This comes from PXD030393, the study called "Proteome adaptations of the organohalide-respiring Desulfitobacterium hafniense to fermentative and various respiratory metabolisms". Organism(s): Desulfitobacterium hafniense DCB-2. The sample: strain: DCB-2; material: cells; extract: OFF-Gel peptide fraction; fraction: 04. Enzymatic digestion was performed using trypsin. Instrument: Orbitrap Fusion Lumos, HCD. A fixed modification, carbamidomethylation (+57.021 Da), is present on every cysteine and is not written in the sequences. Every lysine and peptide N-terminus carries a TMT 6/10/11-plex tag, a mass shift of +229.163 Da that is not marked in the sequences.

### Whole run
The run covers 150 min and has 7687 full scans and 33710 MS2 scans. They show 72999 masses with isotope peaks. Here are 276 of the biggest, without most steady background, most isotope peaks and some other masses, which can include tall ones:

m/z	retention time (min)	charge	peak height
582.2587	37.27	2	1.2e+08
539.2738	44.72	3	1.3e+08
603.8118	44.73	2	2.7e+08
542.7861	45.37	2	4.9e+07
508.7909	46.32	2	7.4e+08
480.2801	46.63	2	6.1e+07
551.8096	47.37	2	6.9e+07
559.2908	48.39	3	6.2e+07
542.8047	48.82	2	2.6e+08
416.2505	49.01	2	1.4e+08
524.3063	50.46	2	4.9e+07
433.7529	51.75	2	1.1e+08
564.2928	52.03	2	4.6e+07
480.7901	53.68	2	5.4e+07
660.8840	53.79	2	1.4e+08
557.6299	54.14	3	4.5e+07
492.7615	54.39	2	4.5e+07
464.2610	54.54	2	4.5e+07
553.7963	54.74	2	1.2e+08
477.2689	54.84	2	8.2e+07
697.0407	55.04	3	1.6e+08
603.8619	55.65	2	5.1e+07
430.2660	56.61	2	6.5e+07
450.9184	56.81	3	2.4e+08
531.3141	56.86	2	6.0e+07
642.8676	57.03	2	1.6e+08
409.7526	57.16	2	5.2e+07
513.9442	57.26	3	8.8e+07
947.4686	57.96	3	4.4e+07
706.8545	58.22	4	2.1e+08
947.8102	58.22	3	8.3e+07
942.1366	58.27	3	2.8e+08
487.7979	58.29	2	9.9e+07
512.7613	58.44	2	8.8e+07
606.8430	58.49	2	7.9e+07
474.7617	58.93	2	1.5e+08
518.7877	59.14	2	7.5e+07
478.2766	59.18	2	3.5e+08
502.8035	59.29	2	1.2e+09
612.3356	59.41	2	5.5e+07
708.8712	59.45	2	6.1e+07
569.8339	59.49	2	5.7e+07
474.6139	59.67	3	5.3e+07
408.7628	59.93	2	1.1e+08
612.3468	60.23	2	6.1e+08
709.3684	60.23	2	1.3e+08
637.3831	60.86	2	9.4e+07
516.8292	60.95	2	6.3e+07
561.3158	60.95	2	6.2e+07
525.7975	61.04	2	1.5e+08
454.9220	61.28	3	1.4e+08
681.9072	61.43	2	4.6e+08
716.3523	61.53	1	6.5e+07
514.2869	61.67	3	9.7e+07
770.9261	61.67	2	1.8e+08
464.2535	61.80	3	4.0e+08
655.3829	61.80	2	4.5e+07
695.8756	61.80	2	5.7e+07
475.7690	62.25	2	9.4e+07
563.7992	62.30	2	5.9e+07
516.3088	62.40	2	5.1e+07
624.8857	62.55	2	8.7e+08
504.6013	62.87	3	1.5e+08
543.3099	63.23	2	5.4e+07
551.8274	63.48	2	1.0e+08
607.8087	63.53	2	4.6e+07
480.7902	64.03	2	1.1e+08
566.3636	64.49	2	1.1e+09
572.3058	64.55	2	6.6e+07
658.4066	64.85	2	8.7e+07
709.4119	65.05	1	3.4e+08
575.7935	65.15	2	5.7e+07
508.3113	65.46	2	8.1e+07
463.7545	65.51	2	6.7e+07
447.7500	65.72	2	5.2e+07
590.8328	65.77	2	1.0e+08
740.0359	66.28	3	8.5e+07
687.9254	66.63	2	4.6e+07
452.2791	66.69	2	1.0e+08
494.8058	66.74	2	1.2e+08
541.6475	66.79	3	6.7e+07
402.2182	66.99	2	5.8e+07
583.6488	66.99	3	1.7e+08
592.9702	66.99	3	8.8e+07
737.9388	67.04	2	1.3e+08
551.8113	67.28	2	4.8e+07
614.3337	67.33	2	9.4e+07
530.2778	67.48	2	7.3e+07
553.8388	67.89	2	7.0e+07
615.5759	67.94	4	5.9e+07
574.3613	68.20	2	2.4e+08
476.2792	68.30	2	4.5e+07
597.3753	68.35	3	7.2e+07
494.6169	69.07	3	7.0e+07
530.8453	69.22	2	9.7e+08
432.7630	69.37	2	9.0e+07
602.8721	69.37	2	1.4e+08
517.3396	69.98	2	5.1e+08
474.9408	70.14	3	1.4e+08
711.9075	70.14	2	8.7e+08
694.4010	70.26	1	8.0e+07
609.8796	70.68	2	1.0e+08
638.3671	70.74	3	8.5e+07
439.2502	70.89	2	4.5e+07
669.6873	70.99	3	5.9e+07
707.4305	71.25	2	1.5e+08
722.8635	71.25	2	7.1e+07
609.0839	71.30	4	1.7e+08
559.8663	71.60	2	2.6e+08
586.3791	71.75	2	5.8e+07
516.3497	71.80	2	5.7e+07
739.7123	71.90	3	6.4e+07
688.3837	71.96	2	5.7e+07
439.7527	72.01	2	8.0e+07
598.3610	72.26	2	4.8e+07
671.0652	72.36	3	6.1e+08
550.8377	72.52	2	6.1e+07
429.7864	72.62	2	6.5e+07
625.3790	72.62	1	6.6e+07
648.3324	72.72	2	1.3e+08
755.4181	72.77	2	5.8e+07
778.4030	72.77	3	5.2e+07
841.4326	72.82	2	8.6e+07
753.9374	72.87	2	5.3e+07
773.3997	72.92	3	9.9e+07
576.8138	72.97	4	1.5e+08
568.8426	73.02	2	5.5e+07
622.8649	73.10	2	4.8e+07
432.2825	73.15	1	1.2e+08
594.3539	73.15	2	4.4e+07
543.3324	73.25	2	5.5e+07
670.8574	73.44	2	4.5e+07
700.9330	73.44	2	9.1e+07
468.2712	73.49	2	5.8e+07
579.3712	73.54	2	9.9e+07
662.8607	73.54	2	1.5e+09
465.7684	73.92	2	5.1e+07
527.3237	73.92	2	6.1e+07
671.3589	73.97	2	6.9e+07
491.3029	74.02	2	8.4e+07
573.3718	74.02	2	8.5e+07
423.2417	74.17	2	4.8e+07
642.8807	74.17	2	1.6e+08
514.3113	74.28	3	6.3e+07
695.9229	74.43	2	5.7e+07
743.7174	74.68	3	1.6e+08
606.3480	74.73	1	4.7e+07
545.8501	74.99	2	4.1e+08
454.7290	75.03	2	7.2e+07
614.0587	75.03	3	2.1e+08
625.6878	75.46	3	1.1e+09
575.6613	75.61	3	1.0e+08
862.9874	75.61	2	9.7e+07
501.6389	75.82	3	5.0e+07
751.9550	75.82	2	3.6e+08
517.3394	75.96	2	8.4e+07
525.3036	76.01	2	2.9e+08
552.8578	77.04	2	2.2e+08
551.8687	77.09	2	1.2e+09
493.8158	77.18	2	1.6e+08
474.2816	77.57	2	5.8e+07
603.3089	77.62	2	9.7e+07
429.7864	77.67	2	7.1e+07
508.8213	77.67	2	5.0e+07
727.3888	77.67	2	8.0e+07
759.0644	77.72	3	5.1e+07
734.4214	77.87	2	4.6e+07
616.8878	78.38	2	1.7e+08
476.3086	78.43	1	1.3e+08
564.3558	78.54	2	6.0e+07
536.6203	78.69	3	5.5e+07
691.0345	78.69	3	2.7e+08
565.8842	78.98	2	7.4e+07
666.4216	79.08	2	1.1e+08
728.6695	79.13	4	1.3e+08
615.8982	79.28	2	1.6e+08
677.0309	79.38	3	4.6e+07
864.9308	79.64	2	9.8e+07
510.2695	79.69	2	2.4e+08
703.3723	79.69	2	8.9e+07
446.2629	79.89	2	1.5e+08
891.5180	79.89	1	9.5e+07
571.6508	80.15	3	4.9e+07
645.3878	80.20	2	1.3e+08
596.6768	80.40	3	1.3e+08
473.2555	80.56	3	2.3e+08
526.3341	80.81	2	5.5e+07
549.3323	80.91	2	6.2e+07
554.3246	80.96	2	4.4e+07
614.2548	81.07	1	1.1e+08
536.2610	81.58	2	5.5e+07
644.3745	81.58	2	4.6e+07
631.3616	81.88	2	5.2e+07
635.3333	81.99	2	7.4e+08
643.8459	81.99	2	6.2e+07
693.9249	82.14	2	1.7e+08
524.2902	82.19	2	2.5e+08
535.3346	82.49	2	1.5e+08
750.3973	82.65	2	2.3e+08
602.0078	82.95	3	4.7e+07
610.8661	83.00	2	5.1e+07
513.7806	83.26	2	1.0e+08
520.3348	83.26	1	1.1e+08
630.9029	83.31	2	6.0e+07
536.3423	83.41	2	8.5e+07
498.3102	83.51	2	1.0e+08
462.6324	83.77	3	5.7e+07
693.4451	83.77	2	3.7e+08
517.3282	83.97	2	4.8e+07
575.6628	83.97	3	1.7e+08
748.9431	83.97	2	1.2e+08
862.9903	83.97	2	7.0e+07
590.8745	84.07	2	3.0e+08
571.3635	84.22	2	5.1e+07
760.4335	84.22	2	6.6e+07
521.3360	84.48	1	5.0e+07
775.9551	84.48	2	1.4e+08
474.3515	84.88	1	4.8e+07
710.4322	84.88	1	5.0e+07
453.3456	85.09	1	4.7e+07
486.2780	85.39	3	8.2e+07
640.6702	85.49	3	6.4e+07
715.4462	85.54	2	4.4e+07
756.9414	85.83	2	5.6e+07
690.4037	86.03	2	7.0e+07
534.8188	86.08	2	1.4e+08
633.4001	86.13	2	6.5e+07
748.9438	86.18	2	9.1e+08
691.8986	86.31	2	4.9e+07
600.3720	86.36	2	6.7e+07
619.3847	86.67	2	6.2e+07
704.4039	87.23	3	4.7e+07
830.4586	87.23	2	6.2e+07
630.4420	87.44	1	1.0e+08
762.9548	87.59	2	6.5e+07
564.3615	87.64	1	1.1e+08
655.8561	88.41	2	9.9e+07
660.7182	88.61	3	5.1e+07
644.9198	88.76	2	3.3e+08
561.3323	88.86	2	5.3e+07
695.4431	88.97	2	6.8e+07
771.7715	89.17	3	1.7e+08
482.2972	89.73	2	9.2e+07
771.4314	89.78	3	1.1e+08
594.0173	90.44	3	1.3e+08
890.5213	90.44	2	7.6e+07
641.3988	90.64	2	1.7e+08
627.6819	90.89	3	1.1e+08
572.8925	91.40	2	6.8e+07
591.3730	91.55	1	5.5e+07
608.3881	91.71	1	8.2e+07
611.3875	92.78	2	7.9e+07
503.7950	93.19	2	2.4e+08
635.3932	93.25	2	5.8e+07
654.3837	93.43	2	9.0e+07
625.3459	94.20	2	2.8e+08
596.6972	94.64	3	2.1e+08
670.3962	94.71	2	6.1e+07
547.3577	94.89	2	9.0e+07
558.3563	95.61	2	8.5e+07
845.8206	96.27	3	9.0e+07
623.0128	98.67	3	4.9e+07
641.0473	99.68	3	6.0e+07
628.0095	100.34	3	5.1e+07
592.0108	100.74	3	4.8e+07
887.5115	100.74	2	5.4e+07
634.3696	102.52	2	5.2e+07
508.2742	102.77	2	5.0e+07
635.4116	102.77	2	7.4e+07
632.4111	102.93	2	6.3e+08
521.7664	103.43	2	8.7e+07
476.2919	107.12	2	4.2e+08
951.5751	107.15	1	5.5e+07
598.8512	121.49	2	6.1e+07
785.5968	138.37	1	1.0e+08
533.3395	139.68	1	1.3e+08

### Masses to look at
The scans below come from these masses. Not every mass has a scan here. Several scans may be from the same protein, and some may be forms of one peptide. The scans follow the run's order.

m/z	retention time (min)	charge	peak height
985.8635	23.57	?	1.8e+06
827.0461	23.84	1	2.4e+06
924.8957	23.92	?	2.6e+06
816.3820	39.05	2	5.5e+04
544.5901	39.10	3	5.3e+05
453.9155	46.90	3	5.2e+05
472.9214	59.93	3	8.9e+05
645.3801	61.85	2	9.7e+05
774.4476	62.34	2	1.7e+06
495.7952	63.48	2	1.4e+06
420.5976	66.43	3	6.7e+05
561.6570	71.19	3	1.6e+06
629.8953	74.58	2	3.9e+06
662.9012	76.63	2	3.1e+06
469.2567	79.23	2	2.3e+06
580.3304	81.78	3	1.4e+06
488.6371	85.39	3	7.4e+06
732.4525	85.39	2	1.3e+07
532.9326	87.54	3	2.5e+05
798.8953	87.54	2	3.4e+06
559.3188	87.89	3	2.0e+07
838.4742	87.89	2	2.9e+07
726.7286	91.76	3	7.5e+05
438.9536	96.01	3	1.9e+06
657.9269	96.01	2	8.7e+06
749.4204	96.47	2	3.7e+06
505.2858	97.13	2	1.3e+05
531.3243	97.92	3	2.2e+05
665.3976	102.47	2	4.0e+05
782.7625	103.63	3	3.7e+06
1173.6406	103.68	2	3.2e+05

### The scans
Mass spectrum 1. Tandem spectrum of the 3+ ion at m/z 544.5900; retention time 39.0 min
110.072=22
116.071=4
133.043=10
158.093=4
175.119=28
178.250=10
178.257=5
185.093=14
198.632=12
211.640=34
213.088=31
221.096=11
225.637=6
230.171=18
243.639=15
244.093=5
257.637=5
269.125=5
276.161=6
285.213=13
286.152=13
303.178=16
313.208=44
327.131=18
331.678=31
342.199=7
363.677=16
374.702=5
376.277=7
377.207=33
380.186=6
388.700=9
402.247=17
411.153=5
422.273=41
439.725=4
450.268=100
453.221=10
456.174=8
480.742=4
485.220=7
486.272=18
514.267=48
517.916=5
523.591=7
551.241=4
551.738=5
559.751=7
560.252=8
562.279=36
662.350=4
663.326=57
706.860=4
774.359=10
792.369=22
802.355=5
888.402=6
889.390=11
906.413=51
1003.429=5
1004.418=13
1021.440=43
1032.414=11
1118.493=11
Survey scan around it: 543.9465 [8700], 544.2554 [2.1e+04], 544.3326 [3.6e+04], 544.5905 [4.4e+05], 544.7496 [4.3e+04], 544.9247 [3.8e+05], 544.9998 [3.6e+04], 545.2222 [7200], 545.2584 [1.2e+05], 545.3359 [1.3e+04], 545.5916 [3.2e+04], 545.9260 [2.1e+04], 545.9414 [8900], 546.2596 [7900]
Peptide: M[Oxidation]HPDNETCVQR - near certain, 99%
Ions assigned: 175.119 (y1), 303.178 (y2), 402.247 (y3), 562.279 (y4), 663.326 (y5), 792.369 (y6), 906.413 (y7), 1021.440 (y8), 1118.493 (y9), 559.751 (y9 2+), 377.207 (b1), 514.267 (b2), 257.637 (b2 2+), 363.677 (b4 2+), 485.220 (b6 2+), 158.093 (y1-NH3), 286.152 (y2-NH3), 774.359 (y6-H2O), 888.402 (y7-H2O), 889.390 (y7-NH3), 1003.429 (y8-H2O), 1004.418 (y8-NH3), 551.241 (y9-NH3 2+), 450.268 (b2-CH4SO), 662.350 (b4-CH4SO), 486.272 (a2), 185.093 (int(PD-CO)), 213.088 (int(PD)), 244.093 (int(NE)), 327.131 (int(PDN)), 456.174 (int(PDNE)), 110.072 (H immonium), 133.043 (C(cam) immonium), 230.171 (intact tag), 551.738 (y9-NH3 2+ iso1), 560.252 (y9 2+ iso1)

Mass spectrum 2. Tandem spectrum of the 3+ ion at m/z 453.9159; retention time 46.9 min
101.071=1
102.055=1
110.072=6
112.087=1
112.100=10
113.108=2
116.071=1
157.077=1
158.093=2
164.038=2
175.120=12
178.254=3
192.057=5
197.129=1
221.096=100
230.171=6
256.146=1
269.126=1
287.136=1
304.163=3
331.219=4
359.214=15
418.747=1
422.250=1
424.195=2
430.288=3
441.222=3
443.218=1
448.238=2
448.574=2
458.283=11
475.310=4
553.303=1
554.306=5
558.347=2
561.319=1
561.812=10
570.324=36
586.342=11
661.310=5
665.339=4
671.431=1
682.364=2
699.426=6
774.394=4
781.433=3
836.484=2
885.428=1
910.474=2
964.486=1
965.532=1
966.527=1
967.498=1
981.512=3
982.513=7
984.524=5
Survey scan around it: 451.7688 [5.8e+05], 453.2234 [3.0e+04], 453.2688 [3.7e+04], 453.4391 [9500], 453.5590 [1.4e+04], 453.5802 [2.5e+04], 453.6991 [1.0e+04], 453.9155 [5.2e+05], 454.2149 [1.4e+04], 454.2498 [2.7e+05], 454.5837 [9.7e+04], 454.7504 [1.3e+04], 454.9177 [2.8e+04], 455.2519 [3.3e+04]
Peptide: EVDPERMVR - toss-up, 40%
Ions assigned: 175.120 (y1), 561.319 (y4), 359.214 (b1), 458.283 (b2), 158.093 (y1-NH3), 885.428 (y7-NH3), 443.218 (y7-NH3 2+), 331.219 (a1), 430.288 (a2), 448.238 (precursor-NH3 3+), 102.055 (E immonium), 112.087 (R-NH3 immonium), 230.171 (intact tag), 448.574 (precursor-NH3 3+ iso1)

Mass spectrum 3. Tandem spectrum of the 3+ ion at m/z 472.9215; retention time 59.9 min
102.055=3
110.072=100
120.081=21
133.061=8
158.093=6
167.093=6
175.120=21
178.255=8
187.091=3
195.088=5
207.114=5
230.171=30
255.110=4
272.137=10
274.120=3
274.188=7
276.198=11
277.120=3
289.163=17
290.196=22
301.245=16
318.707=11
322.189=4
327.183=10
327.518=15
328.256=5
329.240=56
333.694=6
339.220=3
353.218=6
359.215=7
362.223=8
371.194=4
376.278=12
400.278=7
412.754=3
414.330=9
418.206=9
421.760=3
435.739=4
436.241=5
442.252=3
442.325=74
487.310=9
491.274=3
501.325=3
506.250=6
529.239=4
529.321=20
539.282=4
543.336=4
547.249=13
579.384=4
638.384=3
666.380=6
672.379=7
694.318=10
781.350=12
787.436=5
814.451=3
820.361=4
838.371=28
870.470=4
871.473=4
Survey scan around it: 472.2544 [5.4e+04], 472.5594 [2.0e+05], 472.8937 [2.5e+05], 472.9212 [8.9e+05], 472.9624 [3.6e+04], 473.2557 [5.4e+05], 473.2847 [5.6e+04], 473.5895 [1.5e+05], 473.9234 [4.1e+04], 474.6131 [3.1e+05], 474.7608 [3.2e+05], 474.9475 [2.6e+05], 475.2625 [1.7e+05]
Peptide: VIHGSFEENR - near certain, 99%
Ions assigned: 175.120 (y1), 289.163 (y2), 418.206 (y3), 547.249 (y4), 694.318 (y5), 781.350 (y6), 838.371 (y7), 329.240 (b1), 442.325 (b2), 579.384 (b3), 290.196 (b3 2+), 318.707 (b4 2+), 362.223 (b5 2+), 158.093 (y1-NH3), 272.137 (y2-NH3), 529.239 (y4-H2O), 820.361 (y7-H2O), 353.218 (b5-H2O 2+), 491.274 (b7-H2O 2+), 301.245 (a1), 414.330 (a2), 167.093 (int(HG-CO)), 195.088 (int(HG)), 277.120 (int(FE)), 102.055 (E immonium), 110.072 (H immonium), 120.081 (F immonium), 230.171 (intact tag)

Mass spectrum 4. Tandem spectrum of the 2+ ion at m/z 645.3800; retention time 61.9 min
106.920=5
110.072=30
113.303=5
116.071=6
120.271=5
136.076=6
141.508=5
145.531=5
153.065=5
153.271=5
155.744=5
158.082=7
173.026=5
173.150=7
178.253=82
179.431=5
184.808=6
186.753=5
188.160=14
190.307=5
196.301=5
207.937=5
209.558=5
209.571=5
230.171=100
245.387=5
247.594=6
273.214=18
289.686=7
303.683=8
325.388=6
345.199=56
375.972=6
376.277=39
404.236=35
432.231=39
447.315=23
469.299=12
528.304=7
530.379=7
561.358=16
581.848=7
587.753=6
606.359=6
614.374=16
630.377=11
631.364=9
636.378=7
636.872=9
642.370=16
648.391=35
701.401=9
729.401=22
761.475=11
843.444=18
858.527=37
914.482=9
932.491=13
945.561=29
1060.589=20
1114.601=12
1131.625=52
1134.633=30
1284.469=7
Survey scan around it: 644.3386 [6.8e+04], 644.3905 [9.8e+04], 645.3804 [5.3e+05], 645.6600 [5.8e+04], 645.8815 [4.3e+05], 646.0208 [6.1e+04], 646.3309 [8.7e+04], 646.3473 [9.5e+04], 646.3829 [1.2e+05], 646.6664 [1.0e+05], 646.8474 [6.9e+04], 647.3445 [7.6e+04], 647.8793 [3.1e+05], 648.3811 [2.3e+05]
Peptide: DSPISNAK - near certain, 99%
Ions assigned: 376.277 (y1), 447.315 (y2), 561.358 (y3), 648.391 (y4), 761.475 (y5), 858.527 (y6), 945.561 (y7), 345.199 (b1), 432.231 (b2), 642.370 (b4), 729.401 (b5), 843.444 (b6), 914.482 (b7), 630.377 (y4-H2O), 631.364 (y4-NH3), 404.236 (a2), 614.374 (a4), 701.401 (a5), 636.378 (precursor-H2O 2+), 636.872 (precursor-NH3 2+), 230.171 (intact tag)

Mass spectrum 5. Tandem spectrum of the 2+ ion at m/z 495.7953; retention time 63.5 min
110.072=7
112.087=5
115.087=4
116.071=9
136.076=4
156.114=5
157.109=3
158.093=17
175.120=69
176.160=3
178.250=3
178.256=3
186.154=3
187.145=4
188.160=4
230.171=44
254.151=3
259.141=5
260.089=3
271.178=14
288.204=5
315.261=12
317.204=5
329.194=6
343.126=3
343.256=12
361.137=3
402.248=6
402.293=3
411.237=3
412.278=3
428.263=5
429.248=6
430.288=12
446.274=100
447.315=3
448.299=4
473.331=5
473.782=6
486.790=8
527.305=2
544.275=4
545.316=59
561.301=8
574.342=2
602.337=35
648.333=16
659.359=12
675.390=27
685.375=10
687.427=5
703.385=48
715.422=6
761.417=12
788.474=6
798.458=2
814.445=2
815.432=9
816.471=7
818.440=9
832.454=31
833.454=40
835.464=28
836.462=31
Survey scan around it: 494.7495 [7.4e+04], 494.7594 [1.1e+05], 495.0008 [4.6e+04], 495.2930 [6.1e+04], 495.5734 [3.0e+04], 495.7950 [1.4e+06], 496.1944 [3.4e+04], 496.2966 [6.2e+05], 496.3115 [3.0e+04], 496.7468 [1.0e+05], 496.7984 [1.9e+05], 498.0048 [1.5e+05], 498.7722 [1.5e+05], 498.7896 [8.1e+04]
Peptide: LSDGTLR - near certain, 99%
Ions assigned: 175.120 (y1), 288.204 (y2), 446.274 (y4), 561.301 (y5), 648.333 (y6), 343.256 (b1), 430.288 (b2), 545.316 (b3), 602.337 (b4), 703.385 (b5), 816.471 (b6), 157.109 (y1-H2O), 158.093 (y1-NH3), 271.178 (y2-NH3), 428.263 (y4-H2O), 429.248 (y4-NH3), 544.275 (y5-NH3), 412.278 (b2-H2O), 527.305 (b3-H2O), 685.375 (b5-H2O), 798.458 (b6-H2O), 315.261 (a1), 402.293 (a2), 574.342 (a4), 675.390 (a5), 788.474 (a6), 486.790 (precursor-H2O 2+), 260.089 (int(SDG)), 361.137 (int(SDGT)), 112.087 (R-NH3 immonium), 230.171 (intact tag)

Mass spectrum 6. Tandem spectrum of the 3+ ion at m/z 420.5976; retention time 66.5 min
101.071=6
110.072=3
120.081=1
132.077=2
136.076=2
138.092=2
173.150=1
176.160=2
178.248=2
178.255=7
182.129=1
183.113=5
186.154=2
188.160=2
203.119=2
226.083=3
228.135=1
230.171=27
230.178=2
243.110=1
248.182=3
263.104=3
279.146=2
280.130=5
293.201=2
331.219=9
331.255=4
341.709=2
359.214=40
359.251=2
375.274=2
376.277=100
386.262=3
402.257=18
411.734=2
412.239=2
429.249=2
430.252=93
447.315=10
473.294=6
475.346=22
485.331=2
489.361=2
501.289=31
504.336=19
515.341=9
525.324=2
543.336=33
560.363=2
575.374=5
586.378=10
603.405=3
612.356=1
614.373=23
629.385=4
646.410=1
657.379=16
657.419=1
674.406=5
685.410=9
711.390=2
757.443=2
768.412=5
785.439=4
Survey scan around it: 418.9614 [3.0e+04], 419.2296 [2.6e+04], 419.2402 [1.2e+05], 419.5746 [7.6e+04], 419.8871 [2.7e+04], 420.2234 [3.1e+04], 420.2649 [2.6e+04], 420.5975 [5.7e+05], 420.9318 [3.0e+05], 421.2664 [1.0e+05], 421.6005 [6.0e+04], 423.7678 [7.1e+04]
Peptide: EALNQVK - likely, 75% / EAALAAGAK - long shot, 10%
Ions assigned (first sequence): 376.277 (y1), 475.346 (y2), 603.405 (y3), 359.214 (b1), 430.252 (b2), 543.336 (b3), 657.379 (b4), 785.439 (b5), 359.251 (y1-NH3), 586.378 (y3-NH3), 412.239 (b2-H2O), 525.324 (b3-H2O), 768.412 (b5-NH3), 331.219 (a1), 402.257 (a2), 515.341 (a3), 629.385 (a4), 757.443 (a5), 228.135 (int(LN)), 243.110 (int(NQ)), 101.071 (Q immonium), 230.171 (intact tag)

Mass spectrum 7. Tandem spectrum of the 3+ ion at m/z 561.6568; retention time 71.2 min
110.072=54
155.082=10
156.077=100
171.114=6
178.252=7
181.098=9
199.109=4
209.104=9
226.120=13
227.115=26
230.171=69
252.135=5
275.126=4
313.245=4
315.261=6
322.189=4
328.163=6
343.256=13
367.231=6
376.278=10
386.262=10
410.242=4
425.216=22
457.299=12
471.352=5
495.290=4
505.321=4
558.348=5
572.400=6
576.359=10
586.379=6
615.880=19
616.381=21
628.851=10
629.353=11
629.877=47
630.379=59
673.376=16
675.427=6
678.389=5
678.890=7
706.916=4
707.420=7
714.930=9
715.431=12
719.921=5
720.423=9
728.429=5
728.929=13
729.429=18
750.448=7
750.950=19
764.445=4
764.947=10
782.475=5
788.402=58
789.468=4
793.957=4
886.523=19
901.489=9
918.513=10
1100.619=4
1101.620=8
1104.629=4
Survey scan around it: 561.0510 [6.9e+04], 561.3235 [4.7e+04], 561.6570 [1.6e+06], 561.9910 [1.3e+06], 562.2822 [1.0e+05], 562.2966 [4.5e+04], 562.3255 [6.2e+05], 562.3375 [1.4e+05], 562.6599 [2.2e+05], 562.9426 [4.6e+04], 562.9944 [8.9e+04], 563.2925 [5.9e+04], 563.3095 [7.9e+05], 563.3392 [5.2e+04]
Peptide: LNTDDIKPTAH - near certain, 99%
Ions assigned: 156.077 (y1), 227.115 (y2), 328.163 (y3), 425.216 (y4), 782.475 (y5), 343.256 (b1), 457.299 (b2), 558.348 (b3), 673.376 (b4), 788.402 (b5), 901.489 (b6), 629.877 (b7 2+), 728.929 (b9 2+), 764.445 (b10 2+), 209.104 (y2-H2O), 719.921 (b9-H2O 2+), 315.261 (a1), 171.114 (int(PT-CO)), 181.098 (int(PT-H2O)), 199.109 (int(PT)), 471.352 (int(IK)), 586.379 (int(DIK)), 110.072 (H immonium), 230.171 (intact tag), 630.379 (b7 2+ iso1), 729.429 (b9 2+ iso1)

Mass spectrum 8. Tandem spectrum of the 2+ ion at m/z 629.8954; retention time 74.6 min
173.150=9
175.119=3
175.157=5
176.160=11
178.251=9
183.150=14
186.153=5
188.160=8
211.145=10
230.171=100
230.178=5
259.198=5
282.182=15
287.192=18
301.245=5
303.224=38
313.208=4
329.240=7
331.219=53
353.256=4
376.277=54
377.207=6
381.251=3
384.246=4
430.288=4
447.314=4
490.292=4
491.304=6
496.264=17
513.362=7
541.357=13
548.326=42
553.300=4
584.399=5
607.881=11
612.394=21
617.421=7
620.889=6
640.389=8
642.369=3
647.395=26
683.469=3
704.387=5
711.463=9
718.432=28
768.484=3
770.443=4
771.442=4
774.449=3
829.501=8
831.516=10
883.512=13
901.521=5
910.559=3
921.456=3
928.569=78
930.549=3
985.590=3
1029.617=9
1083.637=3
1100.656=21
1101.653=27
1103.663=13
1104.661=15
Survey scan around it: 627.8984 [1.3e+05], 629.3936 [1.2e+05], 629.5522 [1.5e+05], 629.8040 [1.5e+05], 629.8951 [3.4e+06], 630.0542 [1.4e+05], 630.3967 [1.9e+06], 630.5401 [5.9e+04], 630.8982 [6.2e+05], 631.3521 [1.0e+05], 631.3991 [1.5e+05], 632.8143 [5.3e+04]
Peptide: TPLAVGDK - near certain, 99%
Ions assigned: 376.277 (y1), 491.304 (y2), 548.326 (y3), 647.395 (y4), 718.432 (y5), 831.516 (y6), 928.569 (y7), 331.219 (b1), 541.357 (b3), 612.394 (b4), 711.463 (b5), 768.484 (b6), 883.512 (b7), 910.559 (y7-H2O), 303.224 (a1), 513.362 (a3), 584.399 (a4), 683.469 (a5), 620.889 (precursor-H2O 2+), 183.150 (int(PL-CO)), 211.145 (int(PL)), 282.182 (int(PLA)), 381.251 (int(PLAV)), 553.300 (int(PLAVGD)), 230.171 (intact tag)

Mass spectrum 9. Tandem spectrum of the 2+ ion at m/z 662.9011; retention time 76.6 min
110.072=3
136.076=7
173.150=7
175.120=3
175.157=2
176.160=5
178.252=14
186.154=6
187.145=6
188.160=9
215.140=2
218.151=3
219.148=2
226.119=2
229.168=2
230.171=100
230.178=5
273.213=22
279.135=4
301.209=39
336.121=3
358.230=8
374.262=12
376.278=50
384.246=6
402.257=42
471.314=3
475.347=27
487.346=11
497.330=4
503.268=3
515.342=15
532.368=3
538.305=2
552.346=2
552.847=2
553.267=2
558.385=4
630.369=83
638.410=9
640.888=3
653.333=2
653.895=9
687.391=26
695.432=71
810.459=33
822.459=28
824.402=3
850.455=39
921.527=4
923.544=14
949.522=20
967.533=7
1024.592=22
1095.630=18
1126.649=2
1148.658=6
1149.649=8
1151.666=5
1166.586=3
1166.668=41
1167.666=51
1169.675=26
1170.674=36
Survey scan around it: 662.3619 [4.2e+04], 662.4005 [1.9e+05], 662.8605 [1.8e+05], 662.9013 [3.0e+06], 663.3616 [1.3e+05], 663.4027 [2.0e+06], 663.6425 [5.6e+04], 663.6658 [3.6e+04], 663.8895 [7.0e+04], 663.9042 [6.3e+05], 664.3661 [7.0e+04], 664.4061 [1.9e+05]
Peptide: ATIDGYVK - near certain, 99%
Ions assigned: 376.278 (y1), 475.347 (y2), 638.410 (y3), 695.432 (y4), 810.459 (y5), 923.544 (y6), 1024.592 (y7), 301.209 (b1), 402.257 (b2), 515.342 (b3), 630.369 (b4), 687.391 (b5), 850.455 (b6), 949.522 (b7), 384.246 (b2-H2O), 497.330 (b3-H2O), 273.213 (a1), 374.262 (a2), 487.346 (a3), 822.459 (a6), 921.527 (a7), 653.895 (precursor-H2O 2+), 187.145 (int(TI-CO)), 215.140 (int(TI)), 336.121 (int(DGY)), 136.076 (Y immonium), 230.171 (intact tag)

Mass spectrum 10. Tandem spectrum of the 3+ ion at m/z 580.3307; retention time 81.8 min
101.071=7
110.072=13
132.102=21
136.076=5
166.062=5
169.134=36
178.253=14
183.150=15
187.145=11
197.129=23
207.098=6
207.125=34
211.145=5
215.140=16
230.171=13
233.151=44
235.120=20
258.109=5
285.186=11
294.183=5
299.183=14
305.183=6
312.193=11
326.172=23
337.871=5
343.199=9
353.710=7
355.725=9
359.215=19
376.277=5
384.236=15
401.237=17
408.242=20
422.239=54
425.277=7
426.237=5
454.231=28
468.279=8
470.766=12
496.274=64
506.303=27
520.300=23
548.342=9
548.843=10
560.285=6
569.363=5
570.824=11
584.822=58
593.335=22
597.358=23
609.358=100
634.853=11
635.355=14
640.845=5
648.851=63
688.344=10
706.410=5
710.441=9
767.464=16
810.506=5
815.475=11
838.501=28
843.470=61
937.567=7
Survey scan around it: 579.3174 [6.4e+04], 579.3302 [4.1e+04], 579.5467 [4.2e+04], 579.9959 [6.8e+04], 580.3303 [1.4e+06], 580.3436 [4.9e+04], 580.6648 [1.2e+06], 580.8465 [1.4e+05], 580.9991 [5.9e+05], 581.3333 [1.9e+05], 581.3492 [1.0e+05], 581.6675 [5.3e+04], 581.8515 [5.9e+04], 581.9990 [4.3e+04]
Peptide: EHIPHPVEQPLTL - near certain, 99%
Ions assigned: 132.102 (y1), 233.151 (y2), 359.215 (b1), 496.274 (b2), 609.358 (b3), 305.183 (b3 2+), 706.410 (b4), 353.710 (b4 2+), 843.470 (b5), 422.239 (b5 2+), 470.766 (b6 2+), 520.300 (b7 2+), 584.822 (b8 2+), 648.851 (b9 2+), 215.140 (y2-H2O), 425.277 (y4-H2O), 468.279 (a2), 815.475 (a5), 169.134 (int(PV-CO)), 183.150 (int(IP-CO)), 197.129 (int(PV)), 207.125 (int(PH-CO)), 211.145 (int(IP)), 235.120 (int(PH)), 258.109 (int(EQ)), 294.183 (int(PLT-H2O)), 312.193 (int(PLT)), 326.172 (int(PVE)), 454.231 (int(PVEQ)), 560.285 (int(PHPVE)), 688.344 (int(PHPVEQ)), 101.071 (Q immonium), 110.072 (H immonium), 230.171 (intact tag)

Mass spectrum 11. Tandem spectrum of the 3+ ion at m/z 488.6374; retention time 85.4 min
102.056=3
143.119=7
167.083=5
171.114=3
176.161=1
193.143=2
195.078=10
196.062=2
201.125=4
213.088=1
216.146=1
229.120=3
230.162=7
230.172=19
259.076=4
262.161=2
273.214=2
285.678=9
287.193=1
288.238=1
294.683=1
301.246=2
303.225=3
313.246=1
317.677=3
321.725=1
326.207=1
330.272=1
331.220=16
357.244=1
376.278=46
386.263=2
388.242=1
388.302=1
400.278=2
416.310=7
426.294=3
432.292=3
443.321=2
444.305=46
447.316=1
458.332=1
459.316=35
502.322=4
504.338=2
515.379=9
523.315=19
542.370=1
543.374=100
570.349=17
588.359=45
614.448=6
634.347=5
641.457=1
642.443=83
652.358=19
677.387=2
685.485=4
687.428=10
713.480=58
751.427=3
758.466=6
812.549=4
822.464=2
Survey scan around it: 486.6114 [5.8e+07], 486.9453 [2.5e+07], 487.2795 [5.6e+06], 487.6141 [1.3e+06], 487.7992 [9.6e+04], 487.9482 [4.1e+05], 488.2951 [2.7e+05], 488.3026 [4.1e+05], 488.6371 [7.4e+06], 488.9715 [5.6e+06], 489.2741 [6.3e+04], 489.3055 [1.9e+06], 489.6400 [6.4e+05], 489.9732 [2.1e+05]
Peptide: TIVVAVEM[Oxidation]K - near certain, 99%
Ions assigned: 376.278 (y1), 523.315 (y2), 262.161 (y2 2+), 652.358 (y3), 751.427 (y4), 822.464 (y5), 331.220 (b1), 444.305 (b2), 543.374 (b3), 642.443 (b4), 713.480 (b5), 812.549 (b6), 459.316 (y2-CH4SO), 230.162 (y2-CH4SO 2+), 588.359 (y3-CH4SO), 634.347 (y3-H2O), 317.677 (y3-H2O 2+), 687.428 (y4-CH4SO), 758.466 (y5-CH4SO), 426.294 (b2-H2O), 303.225 (a1), 416.310 (a2), 515.379 (a3), 614.448 (a4), 685.485 (a5), 143.119 (int(VA-CO)), 171.114 (int(VA)), 201.125 (int(VE-CO)), 229.120 (int(VE)), 102.056 (E immonium), 230.172 (intact tag)

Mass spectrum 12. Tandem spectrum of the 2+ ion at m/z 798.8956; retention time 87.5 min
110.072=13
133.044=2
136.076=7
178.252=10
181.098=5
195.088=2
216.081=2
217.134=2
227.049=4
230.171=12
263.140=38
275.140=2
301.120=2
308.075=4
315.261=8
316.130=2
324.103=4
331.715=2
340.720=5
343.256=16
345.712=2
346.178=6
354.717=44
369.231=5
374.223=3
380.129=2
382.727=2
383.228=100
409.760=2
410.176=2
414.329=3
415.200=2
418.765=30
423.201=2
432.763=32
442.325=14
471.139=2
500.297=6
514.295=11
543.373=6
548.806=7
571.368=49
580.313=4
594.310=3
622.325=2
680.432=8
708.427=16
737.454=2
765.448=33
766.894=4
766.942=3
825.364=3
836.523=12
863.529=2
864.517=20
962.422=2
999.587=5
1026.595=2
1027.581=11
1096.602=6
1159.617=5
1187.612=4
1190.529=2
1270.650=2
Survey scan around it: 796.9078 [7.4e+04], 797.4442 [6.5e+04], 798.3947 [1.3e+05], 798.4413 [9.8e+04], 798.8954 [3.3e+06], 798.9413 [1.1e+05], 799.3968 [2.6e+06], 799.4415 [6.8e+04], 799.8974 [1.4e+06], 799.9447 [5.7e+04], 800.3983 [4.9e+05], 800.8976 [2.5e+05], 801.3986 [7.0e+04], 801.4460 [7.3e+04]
Peptide: IVEHGVYCM[Oxidation]PF - near certain, 99%
Ions assigned: 263.140 (y2), 410.176 (y3), 343.256 (b1), 442.325 (b2), 571.368 (b3), 708.427 (b4), 765.448 (b5), 383.228 (b5 2+), 864.517 (b6), 432.763 (b6 2+), 1027.581 (b7), 514.295 (b7 2+), 1187.612 (b8), 594.310 (b8 2+), 346.178 (y3-CH4SO), 825.364 (y7-CH4SO), 962.422 (y8-CH4SO), 1190.529 (y10-CH4SO), 374.223 (b5-H2O 2+), 1270.650 (b9-CH4SO), 315.261 (a1), 414.329 (a2), 543.373 (a3), 680.432 (a4), 737.454 (a5), 836.523 (a6), 999.587 (a7), 1159.617 (a8), 766.894 (precursor-CH4SO 2+), 195.088 (int(HG)), 308.075 (int(CM[Oxidation])), 324.103 (int(YC)), 423.201 (int(VEHG)), 471.139 (int(YCM[Oxidation])), 110.072 (H immonium), 133.044 (C(cam) immonium), 136.076 (Y immonium), 230.171 (intact tag)

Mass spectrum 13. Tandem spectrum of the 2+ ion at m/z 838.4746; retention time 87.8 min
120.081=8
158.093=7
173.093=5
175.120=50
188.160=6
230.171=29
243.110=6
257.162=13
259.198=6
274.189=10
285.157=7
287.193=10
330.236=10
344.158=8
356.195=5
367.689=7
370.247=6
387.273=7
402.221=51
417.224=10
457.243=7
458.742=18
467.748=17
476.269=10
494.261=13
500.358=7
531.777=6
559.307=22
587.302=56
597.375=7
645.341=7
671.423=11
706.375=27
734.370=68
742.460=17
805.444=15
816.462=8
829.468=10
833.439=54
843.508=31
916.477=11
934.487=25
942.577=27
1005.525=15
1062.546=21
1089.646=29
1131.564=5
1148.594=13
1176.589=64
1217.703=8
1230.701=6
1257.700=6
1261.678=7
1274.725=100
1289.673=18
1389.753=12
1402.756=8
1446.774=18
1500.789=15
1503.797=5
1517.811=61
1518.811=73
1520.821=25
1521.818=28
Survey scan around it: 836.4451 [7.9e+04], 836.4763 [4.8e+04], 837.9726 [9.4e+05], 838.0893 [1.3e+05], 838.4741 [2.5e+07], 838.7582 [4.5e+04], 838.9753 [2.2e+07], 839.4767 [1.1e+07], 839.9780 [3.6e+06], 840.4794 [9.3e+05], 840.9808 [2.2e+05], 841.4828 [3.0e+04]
Peptide: GDGQFVTAGNIIVR - near certain, 99%
Ions assigned: 175.120 (y1), 274.189 (y2), 387.273 (y3), 500.358 (y4), 671.423 (y6), 742.460 (y7), 843.508 (y8), 942.577 (y9), 1089.646 (y10), 1217.703 (y11), 1274.725 (y12), 1389.753 (y13), 287.193 (b1), 402.221 (b2), 587.302 (b4), 734.370 (b5), 833.439 (b6), 934.487 (b7), 1005.525 (b8), 1062.546 (b9), 1176.589 (b10), 1289.673 (b11), 1402.756 (b12), 158.093 (y1-NH3), 257.162 (y2-NH3), 370.247 (y3-NH3), 597.375 (y5-NH3), 1257.700 (y12-NH3), 916.477 (b7-H2O), 259.198 (a1), 559.307 (a4), 706.375 (a5), 805.444 (a6), 1148.594 (a10), 1261.678 (a11), 829.468 (precursor-H2O 2+), 173.093 (int(TA)), 243.110 (int(AGN)), 285.157 (int(GNI)), 344.158 (int(TAGN)), 356.195 (int(AGNI)), 120.081 (F immonium), 230.171 (intact tag)

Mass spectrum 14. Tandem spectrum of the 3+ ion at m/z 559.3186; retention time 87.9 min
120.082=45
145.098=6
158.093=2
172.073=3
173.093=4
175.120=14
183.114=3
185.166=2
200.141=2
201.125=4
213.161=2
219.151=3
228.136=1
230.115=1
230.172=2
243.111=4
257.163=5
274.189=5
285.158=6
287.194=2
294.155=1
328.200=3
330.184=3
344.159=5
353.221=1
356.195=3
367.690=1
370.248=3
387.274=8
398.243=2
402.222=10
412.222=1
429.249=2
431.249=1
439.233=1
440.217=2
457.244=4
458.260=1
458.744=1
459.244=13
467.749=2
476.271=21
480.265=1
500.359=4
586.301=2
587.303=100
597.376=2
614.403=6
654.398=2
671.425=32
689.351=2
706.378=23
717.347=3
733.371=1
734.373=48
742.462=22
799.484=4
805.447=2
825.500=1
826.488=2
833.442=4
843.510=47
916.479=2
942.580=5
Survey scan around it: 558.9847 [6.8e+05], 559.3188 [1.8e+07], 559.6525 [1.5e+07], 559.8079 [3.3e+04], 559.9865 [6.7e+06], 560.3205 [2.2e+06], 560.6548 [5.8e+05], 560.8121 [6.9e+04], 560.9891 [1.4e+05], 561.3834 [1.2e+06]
The same neutral mass as scan 13, in a different charge state and at about the same time. Shared peaks include scan 13's y1, y2, y3, y4, y6, y7, y8 and y9.
Peptide: GDGQFVTAGNIIVR - near certain, 99%
Ions assigned: 175.120 (y1), 274.189 (y2), 387.274 (y3), 500.359 (y4), 614.403 (y5), 671.425 (y6), 742.462 (y7), 843.510 (y8), 942.580 (y9), 287.194 (b1), 402.222 (b2), 459.244 (b3), 587.303 (b4), 734.373 (b5), 833.442 (b6), 158.093 (y1-NH3), 257.163 (y2-NH3), 370.248 (y3-NH3), 597.376 (y5-NH3), 654.398 (y6-NH3), 825.500 (y8-H2O), 826.488 (y8-NH3), 717.347 (b5-NH3), 916.479 (b7-H2O), 431.249 (a3), 706.378 (a5), 805.447 (a6), 145.098 (int(TA-CO)), 172.073 (int(GN)), 173.093 (int(TA)), 183.114 (int(VT-H2O)), 185.166 (int(IV-CO)), 200.141 (int(NI-CO)), 201.125 (int(VT)), 213.161 (int(IV)), 228.136 (int(NI)), 230.115 (int(TAG)), 243.111 (int(AGN)), 285.158 (int(GNI)), 344.159 (int(TAGN)), 356.195 (int(AGNI)), 398.243 (int(GNII)), 120.082 (F immonium), 230.172 (intact tag)

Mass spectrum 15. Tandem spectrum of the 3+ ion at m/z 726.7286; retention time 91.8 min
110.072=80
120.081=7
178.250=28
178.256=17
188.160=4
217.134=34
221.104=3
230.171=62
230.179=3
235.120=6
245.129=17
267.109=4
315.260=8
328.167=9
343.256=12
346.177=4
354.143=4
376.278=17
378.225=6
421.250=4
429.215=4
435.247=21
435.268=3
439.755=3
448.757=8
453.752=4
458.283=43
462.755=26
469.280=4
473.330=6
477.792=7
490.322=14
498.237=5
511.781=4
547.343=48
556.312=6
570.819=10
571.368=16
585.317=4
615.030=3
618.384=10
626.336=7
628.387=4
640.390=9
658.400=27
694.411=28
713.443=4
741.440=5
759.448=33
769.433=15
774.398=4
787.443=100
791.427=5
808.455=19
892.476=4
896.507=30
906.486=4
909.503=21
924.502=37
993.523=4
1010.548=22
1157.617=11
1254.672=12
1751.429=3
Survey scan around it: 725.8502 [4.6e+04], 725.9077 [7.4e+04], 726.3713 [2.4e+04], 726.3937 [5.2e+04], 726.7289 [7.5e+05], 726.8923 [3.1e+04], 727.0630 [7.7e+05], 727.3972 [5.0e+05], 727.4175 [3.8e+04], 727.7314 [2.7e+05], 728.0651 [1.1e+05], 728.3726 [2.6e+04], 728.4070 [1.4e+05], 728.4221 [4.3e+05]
Peptide: IDISEHPFTTNFGNK - near certain, 99%
Ions assigned: 376.278 (y1), 490.322 (y2), 547.343 (y3), 694.411 (y4), 808.455 (y5), 909.503 (y6), 1010.548 (y7), 1157.617 (y8), 1254.672 (y9), 343.256 (b1), 458.283 (b2), 571.368 (b3), 658.400 (b4), 787.443 (b5), 924.502 (b6), 462.755 (b6 2+), 791.427 (y5-NH3), 892.476 (y6-NH3), 993.523 (y7-NH3), 640.390 (b4-H2O), 769.433 (b5-H2O), 906.486 (b6-H2O), 453.752 (b6-H2O 2+), 626.336 (b9-H2O 2+), 315.260 (a1), 759.448 (a5), 896.507 (a6), 217.134 (int(PF-CO)), 235.120 (int(HP)), 245.129 (int(PF)), 267.109 (int(EH)), 328.167 (int(PFT-H2O)), 346.177 (int(PFT)), 354.143 (int(SEH)), 110.072 (H immonium), 120.081 (F immonium), 230.171 (intact tag)

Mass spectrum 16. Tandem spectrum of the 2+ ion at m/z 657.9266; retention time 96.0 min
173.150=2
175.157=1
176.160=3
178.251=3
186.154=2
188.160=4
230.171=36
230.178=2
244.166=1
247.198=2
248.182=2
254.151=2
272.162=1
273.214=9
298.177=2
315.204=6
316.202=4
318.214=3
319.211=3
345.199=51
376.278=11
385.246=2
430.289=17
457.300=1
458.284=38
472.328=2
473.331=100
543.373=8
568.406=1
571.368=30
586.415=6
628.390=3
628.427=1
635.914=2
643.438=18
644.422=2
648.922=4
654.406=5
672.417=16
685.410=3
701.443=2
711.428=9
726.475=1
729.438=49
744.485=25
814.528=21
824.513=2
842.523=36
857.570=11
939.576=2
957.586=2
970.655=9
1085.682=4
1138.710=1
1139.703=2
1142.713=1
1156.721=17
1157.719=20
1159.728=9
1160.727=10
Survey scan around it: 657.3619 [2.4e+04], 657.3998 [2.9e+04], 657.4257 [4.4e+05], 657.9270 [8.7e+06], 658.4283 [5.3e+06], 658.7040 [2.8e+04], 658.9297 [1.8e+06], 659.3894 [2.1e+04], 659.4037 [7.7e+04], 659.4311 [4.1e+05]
Peptide: DLLTGLPK - near certain, 99%
Ions assigned: 376.278 (y1), 473.331 (y2), 586.415 (y3), 643.438 (y4), 744.485 (y5), 857.570 (y6), 970.655 (y7), 345.199 (b1), 458.284 (b2), 571.368 (b3), 672.417 (b4), 729.438 (b5), 842.523 (b6), 939.576 (b7), 568.406 (y3-H2O), 726.475 (y5-H2O), 654.406 (b4-H2O), 711.428 (b5-H2O), 824.513 (b6-H2O), 430.289 (a2), 543.373 (a3), 644.422 (a4), 701.443 (a5), 814.528 (a6), 648.922 (precursor-H2O 2+), 254.151 (int(LTG-H2O)), 272.162 (int(LTG)), 385.246 (int(LLTG)), 230.171 (intact tag)

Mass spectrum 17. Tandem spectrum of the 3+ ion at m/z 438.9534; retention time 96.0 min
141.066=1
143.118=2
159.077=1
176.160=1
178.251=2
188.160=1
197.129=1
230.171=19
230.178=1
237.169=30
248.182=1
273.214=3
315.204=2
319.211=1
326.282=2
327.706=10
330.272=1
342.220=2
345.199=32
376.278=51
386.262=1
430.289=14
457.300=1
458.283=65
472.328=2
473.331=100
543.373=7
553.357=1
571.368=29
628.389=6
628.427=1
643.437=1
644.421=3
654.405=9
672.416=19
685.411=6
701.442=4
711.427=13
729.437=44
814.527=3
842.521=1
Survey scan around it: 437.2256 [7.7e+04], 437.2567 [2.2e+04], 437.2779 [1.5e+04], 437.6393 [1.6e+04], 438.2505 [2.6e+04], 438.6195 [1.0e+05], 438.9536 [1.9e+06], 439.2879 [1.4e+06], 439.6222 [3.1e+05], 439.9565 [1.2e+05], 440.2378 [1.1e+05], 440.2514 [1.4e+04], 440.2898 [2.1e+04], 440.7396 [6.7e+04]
The same neutral mass as scan 16, at another charge and at about the same time. Shared peaks include scan 16's b2, b3, b4, b5, b6, y1, y2 and y4.
Peptide: DLLTGLPK - near certain, 99%
Ions assigned: 376.278 (y1), 473.331 (y2), 237.169 (y2 2+), 643.437 (y4), 345.199 (b1), 458.283 (b2), 571.368 (b3), 672.416 (b4), 729.437 (b5), 842.521 (b6), 553.357 (b3-H2O), 654.405 (b4-H2O), 711.427 (b5-H2O), 430.289 (a2), 543.373 (a3), 644.421 (a4), 701.442 (a5), 814.527 (a6), 141.066 (int(TG-H2O)), 159.077 (int(TG)), 230.171 (intact tag)

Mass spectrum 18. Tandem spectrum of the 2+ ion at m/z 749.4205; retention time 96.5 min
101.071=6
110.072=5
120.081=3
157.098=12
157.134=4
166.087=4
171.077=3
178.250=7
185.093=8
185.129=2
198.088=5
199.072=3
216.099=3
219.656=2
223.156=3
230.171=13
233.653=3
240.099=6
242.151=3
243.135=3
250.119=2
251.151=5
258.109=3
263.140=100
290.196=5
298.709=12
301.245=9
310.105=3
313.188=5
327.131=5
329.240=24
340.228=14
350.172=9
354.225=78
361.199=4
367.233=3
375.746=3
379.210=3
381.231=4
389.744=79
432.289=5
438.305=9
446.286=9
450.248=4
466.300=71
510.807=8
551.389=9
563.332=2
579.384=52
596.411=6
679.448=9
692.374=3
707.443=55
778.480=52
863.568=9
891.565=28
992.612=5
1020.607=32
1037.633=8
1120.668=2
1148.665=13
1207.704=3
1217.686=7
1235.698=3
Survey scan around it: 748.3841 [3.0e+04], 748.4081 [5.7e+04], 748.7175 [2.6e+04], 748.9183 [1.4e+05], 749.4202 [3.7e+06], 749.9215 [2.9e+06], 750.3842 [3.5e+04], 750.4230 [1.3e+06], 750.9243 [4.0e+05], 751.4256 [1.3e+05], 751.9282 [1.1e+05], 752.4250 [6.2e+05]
Peptide: VHLQALEQSPF - near certain, 99%
Ions assigned: 166.087 (y1), 263.140 (y2), 350.172 (y3), 329.240 (b1), 466.300 (b2), 579.384 (b3), 707.443 (b4), 778.480 (b5), 389.744 (b5 2+), 891.565 (b6), 446.286 (b6 2+), 1020.607 (b7), 510.807 (b7 2+), 1148.665 (b8), 1235.698 (b9), 381.231 (b5-NH3 2+), 1217.686 (b9-H2O), 301.245 (a1), 438.305 (a2), 551.389 (a3), 679.448 (a4), 863.568 (a6), 992.612 (a7), 1120.668 (a8), 1207.704 (a9), 157.098 (int(SP-CO)), 157.134 (int(AL-CO)), 185.093 (int(SP)), 185.129 (int(AL)), 198.088 (int(QS-H2O)), 216.099 (int(QS)), 223.156 (int(HL-CO)), 240.099 (int(EQ-H2O)), 242.151 (int(LQ)), 243.135 (int(LE)), 251.151 (int(HL)), 258.109 (int(EQ)), 313.188 (int(LQA)), 379.210 (int(HLQ)), 450.248 (int(HLQA)), 101.071 (Q immonium), 110.072 (H immonium), 120.081 (F immonium), 230.171 (intact tag)

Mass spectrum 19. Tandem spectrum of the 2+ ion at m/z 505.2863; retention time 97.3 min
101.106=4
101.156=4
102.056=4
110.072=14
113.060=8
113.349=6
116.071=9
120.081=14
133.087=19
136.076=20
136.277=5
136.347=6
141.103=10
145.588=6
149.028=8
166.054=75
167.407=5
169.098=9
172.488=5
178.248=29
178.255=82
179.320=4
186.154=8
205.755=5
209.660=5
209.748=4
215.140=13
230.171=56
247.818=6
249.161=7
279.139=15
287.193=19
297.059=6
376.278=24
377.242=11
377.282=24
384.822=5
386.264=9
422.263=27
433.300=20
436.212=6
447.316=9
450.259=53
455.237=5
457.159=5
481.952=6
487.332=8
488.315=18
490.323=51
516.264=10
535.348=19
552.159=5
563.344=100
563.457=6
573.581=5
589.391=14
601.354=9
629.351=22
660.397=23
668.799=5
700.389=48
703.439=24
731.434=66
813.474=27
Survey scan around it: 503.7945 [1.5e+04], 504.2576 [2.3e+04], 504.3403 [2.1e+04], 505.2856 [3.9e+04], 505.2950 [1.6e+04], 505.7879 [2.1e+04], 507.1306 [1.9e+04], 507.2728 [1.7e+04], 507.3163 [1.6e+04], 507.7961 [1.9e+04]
Peptide: GYLPALM[Oxidation] - near certain, 99%
Ions assigned: 166.054 (y1), 279.139 (y2), 287.193 (b1), 450.259 (b2), 563.344 (b3), 660.397 (b4), 731.434 (b5), 102.056 (y1-CH4SO), 215.140 (y2-CH4SO), 422.263 (a2), 535.348 (a3), 703.439 (a5), 136.076 (Y immonium), 230.171 (intact tag)

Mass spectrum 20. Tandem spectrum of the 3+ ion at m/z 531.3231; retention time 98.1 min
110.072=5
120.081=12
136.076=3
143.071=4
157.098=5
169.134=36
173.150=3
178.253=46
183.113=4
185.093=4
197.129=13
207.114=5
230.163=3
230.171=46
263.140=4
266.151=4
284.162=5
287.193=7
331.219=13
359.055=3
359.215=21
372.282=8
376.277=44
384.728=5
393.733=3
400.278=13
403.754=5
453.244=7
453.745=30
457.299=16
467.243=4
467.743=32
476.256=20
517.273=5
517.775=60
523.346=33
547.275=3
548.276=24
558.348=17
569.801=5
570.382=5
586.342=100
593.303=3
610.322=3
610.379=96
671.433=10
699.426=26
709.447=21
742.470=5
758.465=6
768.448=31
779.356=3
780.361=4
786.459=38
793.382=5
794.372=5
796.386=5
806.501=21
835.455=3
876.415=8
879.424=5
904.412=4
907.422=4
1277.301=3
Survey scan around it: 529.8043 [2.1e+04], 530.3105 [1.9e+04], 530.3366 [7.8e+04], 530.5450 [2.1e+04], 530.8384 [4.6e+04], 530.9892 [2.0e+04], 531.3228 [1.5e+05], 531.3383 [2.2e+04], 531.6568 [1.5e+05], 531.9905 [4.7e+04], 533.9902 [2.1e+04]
Peptide: GIGEISPVSFK - near certain, 99%
Ions assigned: 376.277 (y1), 523.346 (y2), 610.379 (y3), 709.447 (y4), 806.501 (y5), 403.754 (y5 2+), 287.193 (b1), 400.278 (b2), 457.299 (b3), 586.342 (b4), 699.426 (b5), 786.459 (b6), 768.448 (b6-H2O), 372.282 (a2), 558.348 (a4), 671.433 (a5), 758.465 (a6), 157.098 (int(SP-CO)), 169.134 (int(PV-CO)), 185.093 (int(SP)), 197.129 (int(PV)), 266.151 (int(SPV-H2O)), 284.162 (int(SPV)), 120.081 (F immonium), 230.171 (intact tag)

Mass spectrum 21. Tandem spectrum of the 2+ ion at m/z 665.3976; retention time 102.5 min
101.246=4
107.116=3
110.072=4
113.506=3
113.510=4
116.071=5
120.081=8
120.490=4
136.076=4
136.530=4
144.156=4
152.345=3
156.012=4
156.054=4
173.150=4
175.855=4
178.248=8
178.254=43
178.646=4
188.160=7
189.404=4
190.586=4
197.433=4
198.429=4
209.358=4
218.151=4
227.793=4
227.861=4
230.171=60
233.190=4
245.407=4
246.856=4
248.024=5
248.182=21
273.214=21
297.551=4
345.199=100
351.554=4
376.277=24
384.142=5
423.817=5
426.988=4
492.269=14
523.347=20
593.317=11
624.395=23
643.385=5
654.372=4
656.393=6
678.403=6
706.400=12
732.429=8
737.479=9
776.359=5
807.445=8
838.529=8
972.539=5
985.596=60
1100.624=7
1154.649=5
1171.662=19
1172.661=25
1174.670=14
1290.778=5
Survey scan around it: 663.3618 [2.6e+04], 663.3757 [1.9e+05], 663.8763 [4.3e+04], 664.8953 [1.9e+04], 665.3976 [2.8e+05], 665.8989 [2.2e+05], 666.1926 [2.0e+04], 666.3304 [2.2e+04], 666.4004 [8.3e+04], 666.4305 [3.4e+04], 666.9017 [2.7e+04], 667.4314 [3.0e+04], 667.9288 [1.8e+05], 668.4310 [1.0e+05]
Peptide: N[Deamidated]FTLTFK - near certain, 99%
Ions assigned: 376.277 (y1), 523.347 (y2), 624.395 (y3), 737.479 (y4), 838.529 (y5), 985.596 (y6), 345.199 (b1), 492.269 (b2), 593.317 (b3), 706.400 (b4), 807.445 (b5), 678.403 (a4), 656.393 (precursor-H2O 2+), 120.081 (F immonium), 230.171 (intact tag)

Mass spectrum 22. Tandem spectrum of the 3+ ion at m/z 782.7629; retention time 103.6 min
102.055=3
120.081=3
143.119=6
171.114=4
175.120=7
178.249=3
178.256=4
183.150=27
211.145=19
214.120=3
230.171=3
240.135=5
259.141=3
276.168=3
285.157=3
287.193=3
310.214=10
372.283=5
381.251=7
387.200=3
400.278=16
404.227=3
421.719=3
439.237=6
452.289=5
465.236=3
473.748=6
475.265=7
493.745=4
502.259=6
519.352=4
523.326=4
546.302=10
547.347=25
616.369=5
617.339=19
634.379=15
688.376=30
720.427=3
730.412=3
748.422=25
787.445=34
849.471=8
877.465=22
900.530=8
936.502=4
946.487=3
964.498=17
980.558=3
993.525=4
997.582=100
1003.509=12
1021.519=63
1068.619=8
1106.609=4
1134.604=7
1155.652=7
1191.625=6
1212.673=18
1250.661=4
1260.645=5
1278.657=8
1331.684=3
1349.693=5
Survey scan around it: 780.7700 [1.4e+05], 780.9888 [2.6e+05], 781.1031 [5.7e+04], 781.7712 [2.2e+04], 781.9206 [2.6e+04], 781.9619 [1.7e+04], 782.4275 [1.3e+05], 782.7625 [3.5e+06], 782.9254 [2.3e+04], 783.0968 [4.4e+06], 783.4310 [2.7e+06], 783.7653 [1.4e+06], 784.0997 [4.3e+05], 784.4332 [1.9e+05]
Peptide: GLFSNESGLGSAPIVAAAAQTR - near certain, 99%
Ions assigned: 175.120 (y1), 276.168 (y2), 404.227 (y3), 475.265 (y4), 546.302 (y5), 617.339 (y6), 688.376 (y7), 787.445 (y8), 900.530 (y9), 997.582 (y10), 1068.619 (y11), 1155.652 (y12), 1212.673 (y13), 287.193 (b1), 400.278 (b2), 547.347 (b3), 634.379 (b4), 748.422 (b5), 877.465 (b6), 964.498 (b7), 1021.519 (b8), 1134.604 (b9), 1191.625 (b10), 1278.657 (b11), 1349.693 (b12), 259.141 (y2-NH3), 387.200 (y3-NH3), 980.558 (y10-NH3), 616.369 (b4-H2O), 730.412 (b5-H2O), 946.487 (b7-H2O), 1003.509 (b8-H2O), 1260.645 (b11-H2O), 1331.684 (b12-H2O), 372.283 (a2), 519.352 (a3), 720.427 (a5), 849.471 (a6), 936.502 (a7), 993.525 (a8), 1106.609 (a9), 1250.661 (a11), 143.119 (int(GL-CO)), 171.114 (int(GL)), 183.150 (int(PI-CO)), 211.145 (int(PI)), 214.120 (int(AAA)), 285.157 (int(AAAA)), 310.214 (int(PIV)), 381.251 (int(APIV)), 452.289 (int(PIVAA)), 523.326 (int(PIVAAA)), 102.055 (E immonium), 120.081 (F immonium), 230.171 (intact tag)

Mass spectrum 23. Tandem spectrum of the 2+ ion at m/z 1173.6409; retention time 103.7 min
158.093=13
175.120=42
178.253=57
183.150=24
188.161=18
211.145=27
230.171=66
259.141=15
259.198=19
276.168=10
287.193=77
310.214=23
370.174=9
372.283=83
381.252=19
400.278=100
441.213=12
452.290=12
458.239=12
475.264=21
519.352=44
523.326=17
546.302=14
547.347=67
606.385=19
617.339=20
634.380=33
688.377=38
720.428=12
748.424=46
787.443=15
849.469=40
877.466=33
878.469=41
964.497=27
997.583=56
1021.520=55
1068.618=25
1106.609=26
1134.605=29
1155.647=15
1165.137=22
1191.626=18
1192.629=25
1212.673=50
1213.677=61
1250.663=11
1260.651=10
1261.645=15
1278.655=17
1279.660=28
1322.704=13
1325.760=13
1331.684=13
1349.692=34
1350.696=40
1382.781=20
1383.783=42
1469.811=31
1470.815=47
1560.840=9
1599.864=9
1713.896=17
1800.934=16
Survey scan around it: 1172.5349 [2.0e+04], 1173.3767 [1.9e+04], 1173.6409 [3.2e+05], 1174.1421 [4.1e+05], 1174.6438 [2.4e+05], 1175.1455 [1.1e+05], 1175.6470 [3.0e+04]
Same neutral mass as scan 22, in a different charge state and at about the same time. Shared peaks include scan 22's y5, y6, y7, y8, y10, y11, y12 and y13.
Peptide: GLFSNESGLGSAPIVAAAAQTR - near certain, 99%
Ions assigned: 175.120 (y1), 276.168 (y2), 475.264 (y4), 546.302 (y5), 617.339 (y6), 688.377 (y7), 787.443 (y8), 997.583 (y10), 1068.618 (y11), 1155.647 (y12), 1212.673 (y13), 1325.760 (y14), 1382.781 (y15), 1469.811 (y16), 287.193 (b1), 400.278 (b2), 547.347 (b3), 634.380 (b4), 748.424 (b5), 877.466 (b6), 964.497 (b7), 1021.520 (b8), 1134.605 (b9), 1191.626 (b10), 1278.655 (b11), 1349.692 (b12), 158.093 (y1-NH3), 259.141 (y2-NH3), 458.239 (y4-NH3), 1260.651 (b11-H2O), 1331.684 (b12-H2O), 259.198 (a1), 372.283 (a2), 519.352 (a3), 606.385 (a4), 720.428 (a5), 849.469 (a6), 1106.609 (a9), 1250.663 (a11), 183.150 (int(PI-CO)), 211.145 (int(PI)), 310.214 (int(PIV)), 381.252 (int(APIV)), 452.290 (int(PIVAA)), 523.326 (int(PIVAAA)), 230.171 (intact tag), 1192.629 (b10 iso1), 1213.677 (y13 iso1), 1350.696 (b12 iso1), 1470.815 (y16 iso1)

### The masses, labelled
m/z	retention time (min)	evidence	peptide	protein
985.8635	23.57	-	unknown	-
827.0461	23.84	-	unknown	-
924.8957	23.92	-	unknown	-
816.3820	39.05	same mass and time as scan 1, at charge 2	M[Oxidation]HPDNETCVQR	Uncharacterized protein (B8FXR5)
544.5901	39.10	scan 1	M[Oxidation]HPDNETCVQR	Uncharacterized protein (B8FXR5)
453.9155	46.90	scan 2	EVDPERMVR (only a guess)	Peptidase M29 aminopeptidase II (B8FYK2), if the peptide is right
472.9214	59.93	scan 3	VIHGSFEENR	Methyl-accepting chemotaxis sensory transducer (B8FRN0)
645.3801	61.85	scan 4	DSPISNAK	Peptidase M29 aminopeptidase II (B8FYK2)
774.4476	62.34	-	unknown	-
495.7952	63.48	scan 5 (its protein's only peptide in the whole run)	LSDGTLR	SMC domain protein (B8FY67) (rests on one peptide)
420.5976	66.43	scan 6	EALNQVK (uncertain)	peptidylprolyl isomerase (B8FZB8), if the peptide is right
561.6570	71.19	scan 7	LNTDDIKPTAH	gatC
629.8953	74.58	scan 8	TPLAVGDK	mreB
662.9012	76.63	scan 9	ATIDGYVK	rpmA
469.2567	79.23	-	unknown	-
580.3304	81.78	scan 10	EHIPHPVEQPLTL	Uncharacterized protein (B8FV09)
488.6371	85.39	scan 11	TIVVAVEM[Oxidation]K	rpsQ
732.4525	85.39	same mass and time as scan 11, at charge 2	TIVVAVEM[Oxidation]K	rpsQ
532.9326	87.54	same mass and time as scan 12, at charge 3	IVEHGVYCM[Oxidation]PF	CRISPR-associated protein TM1801 (B8FSK8)
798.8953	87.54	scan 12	IVEHGVYCM[Oxidation]PF	CRISPR-associated protein TM1801 (B8FSK8)
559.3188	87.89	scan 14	GDGQFVTAGNIIVR	rpmA
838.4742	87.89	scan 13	GDGQFVTAGNIIVR	rpmA
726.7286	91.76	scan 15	IDISEHPFTTNFGNK	Metal-dependent carboxypeptidase (B8FXJ3)
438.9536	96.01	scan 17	DLLTGLPK	mreB
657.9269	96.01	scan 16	DLLTGLPK	mreB
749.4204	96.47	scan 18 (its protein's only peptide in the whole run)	VHLQALEQSPF	DNA topoisomerase (B8G1K2) (rests on one peptide)
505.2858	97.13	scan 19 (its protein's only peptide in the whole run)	GYLPALM[Oxidation]	VanW family protein (B8G022) (rests on one peptide)
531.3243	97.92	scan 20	GIGEISPVSFK	CRISPR-associated protein TM1801 (B8FSK8)
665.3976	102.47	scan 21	N[Deamidated]FTLTFK	Peptidase M29 aminopeptidase II (B8FYK2)
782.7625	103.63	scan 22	GLFSNESGLGSAPIVAAAAQTR	Amino acid carrier protein (B8G0E2)
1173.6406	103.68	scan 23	GLFSNESGLGSAPIVAAAAQTR	Amino acid carrier protein (B8G0E2)

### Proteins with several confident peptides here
- Scans 4 and 21: 2 peptides of Peptidase M29 aminopeptidase II (Dhaf_2902, B8FYK2). These scans cover residues 278-284 and 322-329 of its 409 residues. Scan 2 may belong here too.
- Scans 8, 16 and 17: 2 peptides of Cell shape-determining protein MreB (mreB, B8FVF4). These scans cover residues 41-48 and 230-237 of its 338 residues.
- Scans 9, 13 and 14: 2 peptides of Large ribosomal subunit protein bL27 (rpmA, B8FUS1). These scans cover residues 34-47 and 69-76 of its 98 residues.
- Scans 12 and 20: 2 peptides of CRISPR-associated protein TM1801 (Dhaf_2185, B8FSK8). These scans cover residues 37-47 and 178-188 of its 294 residues.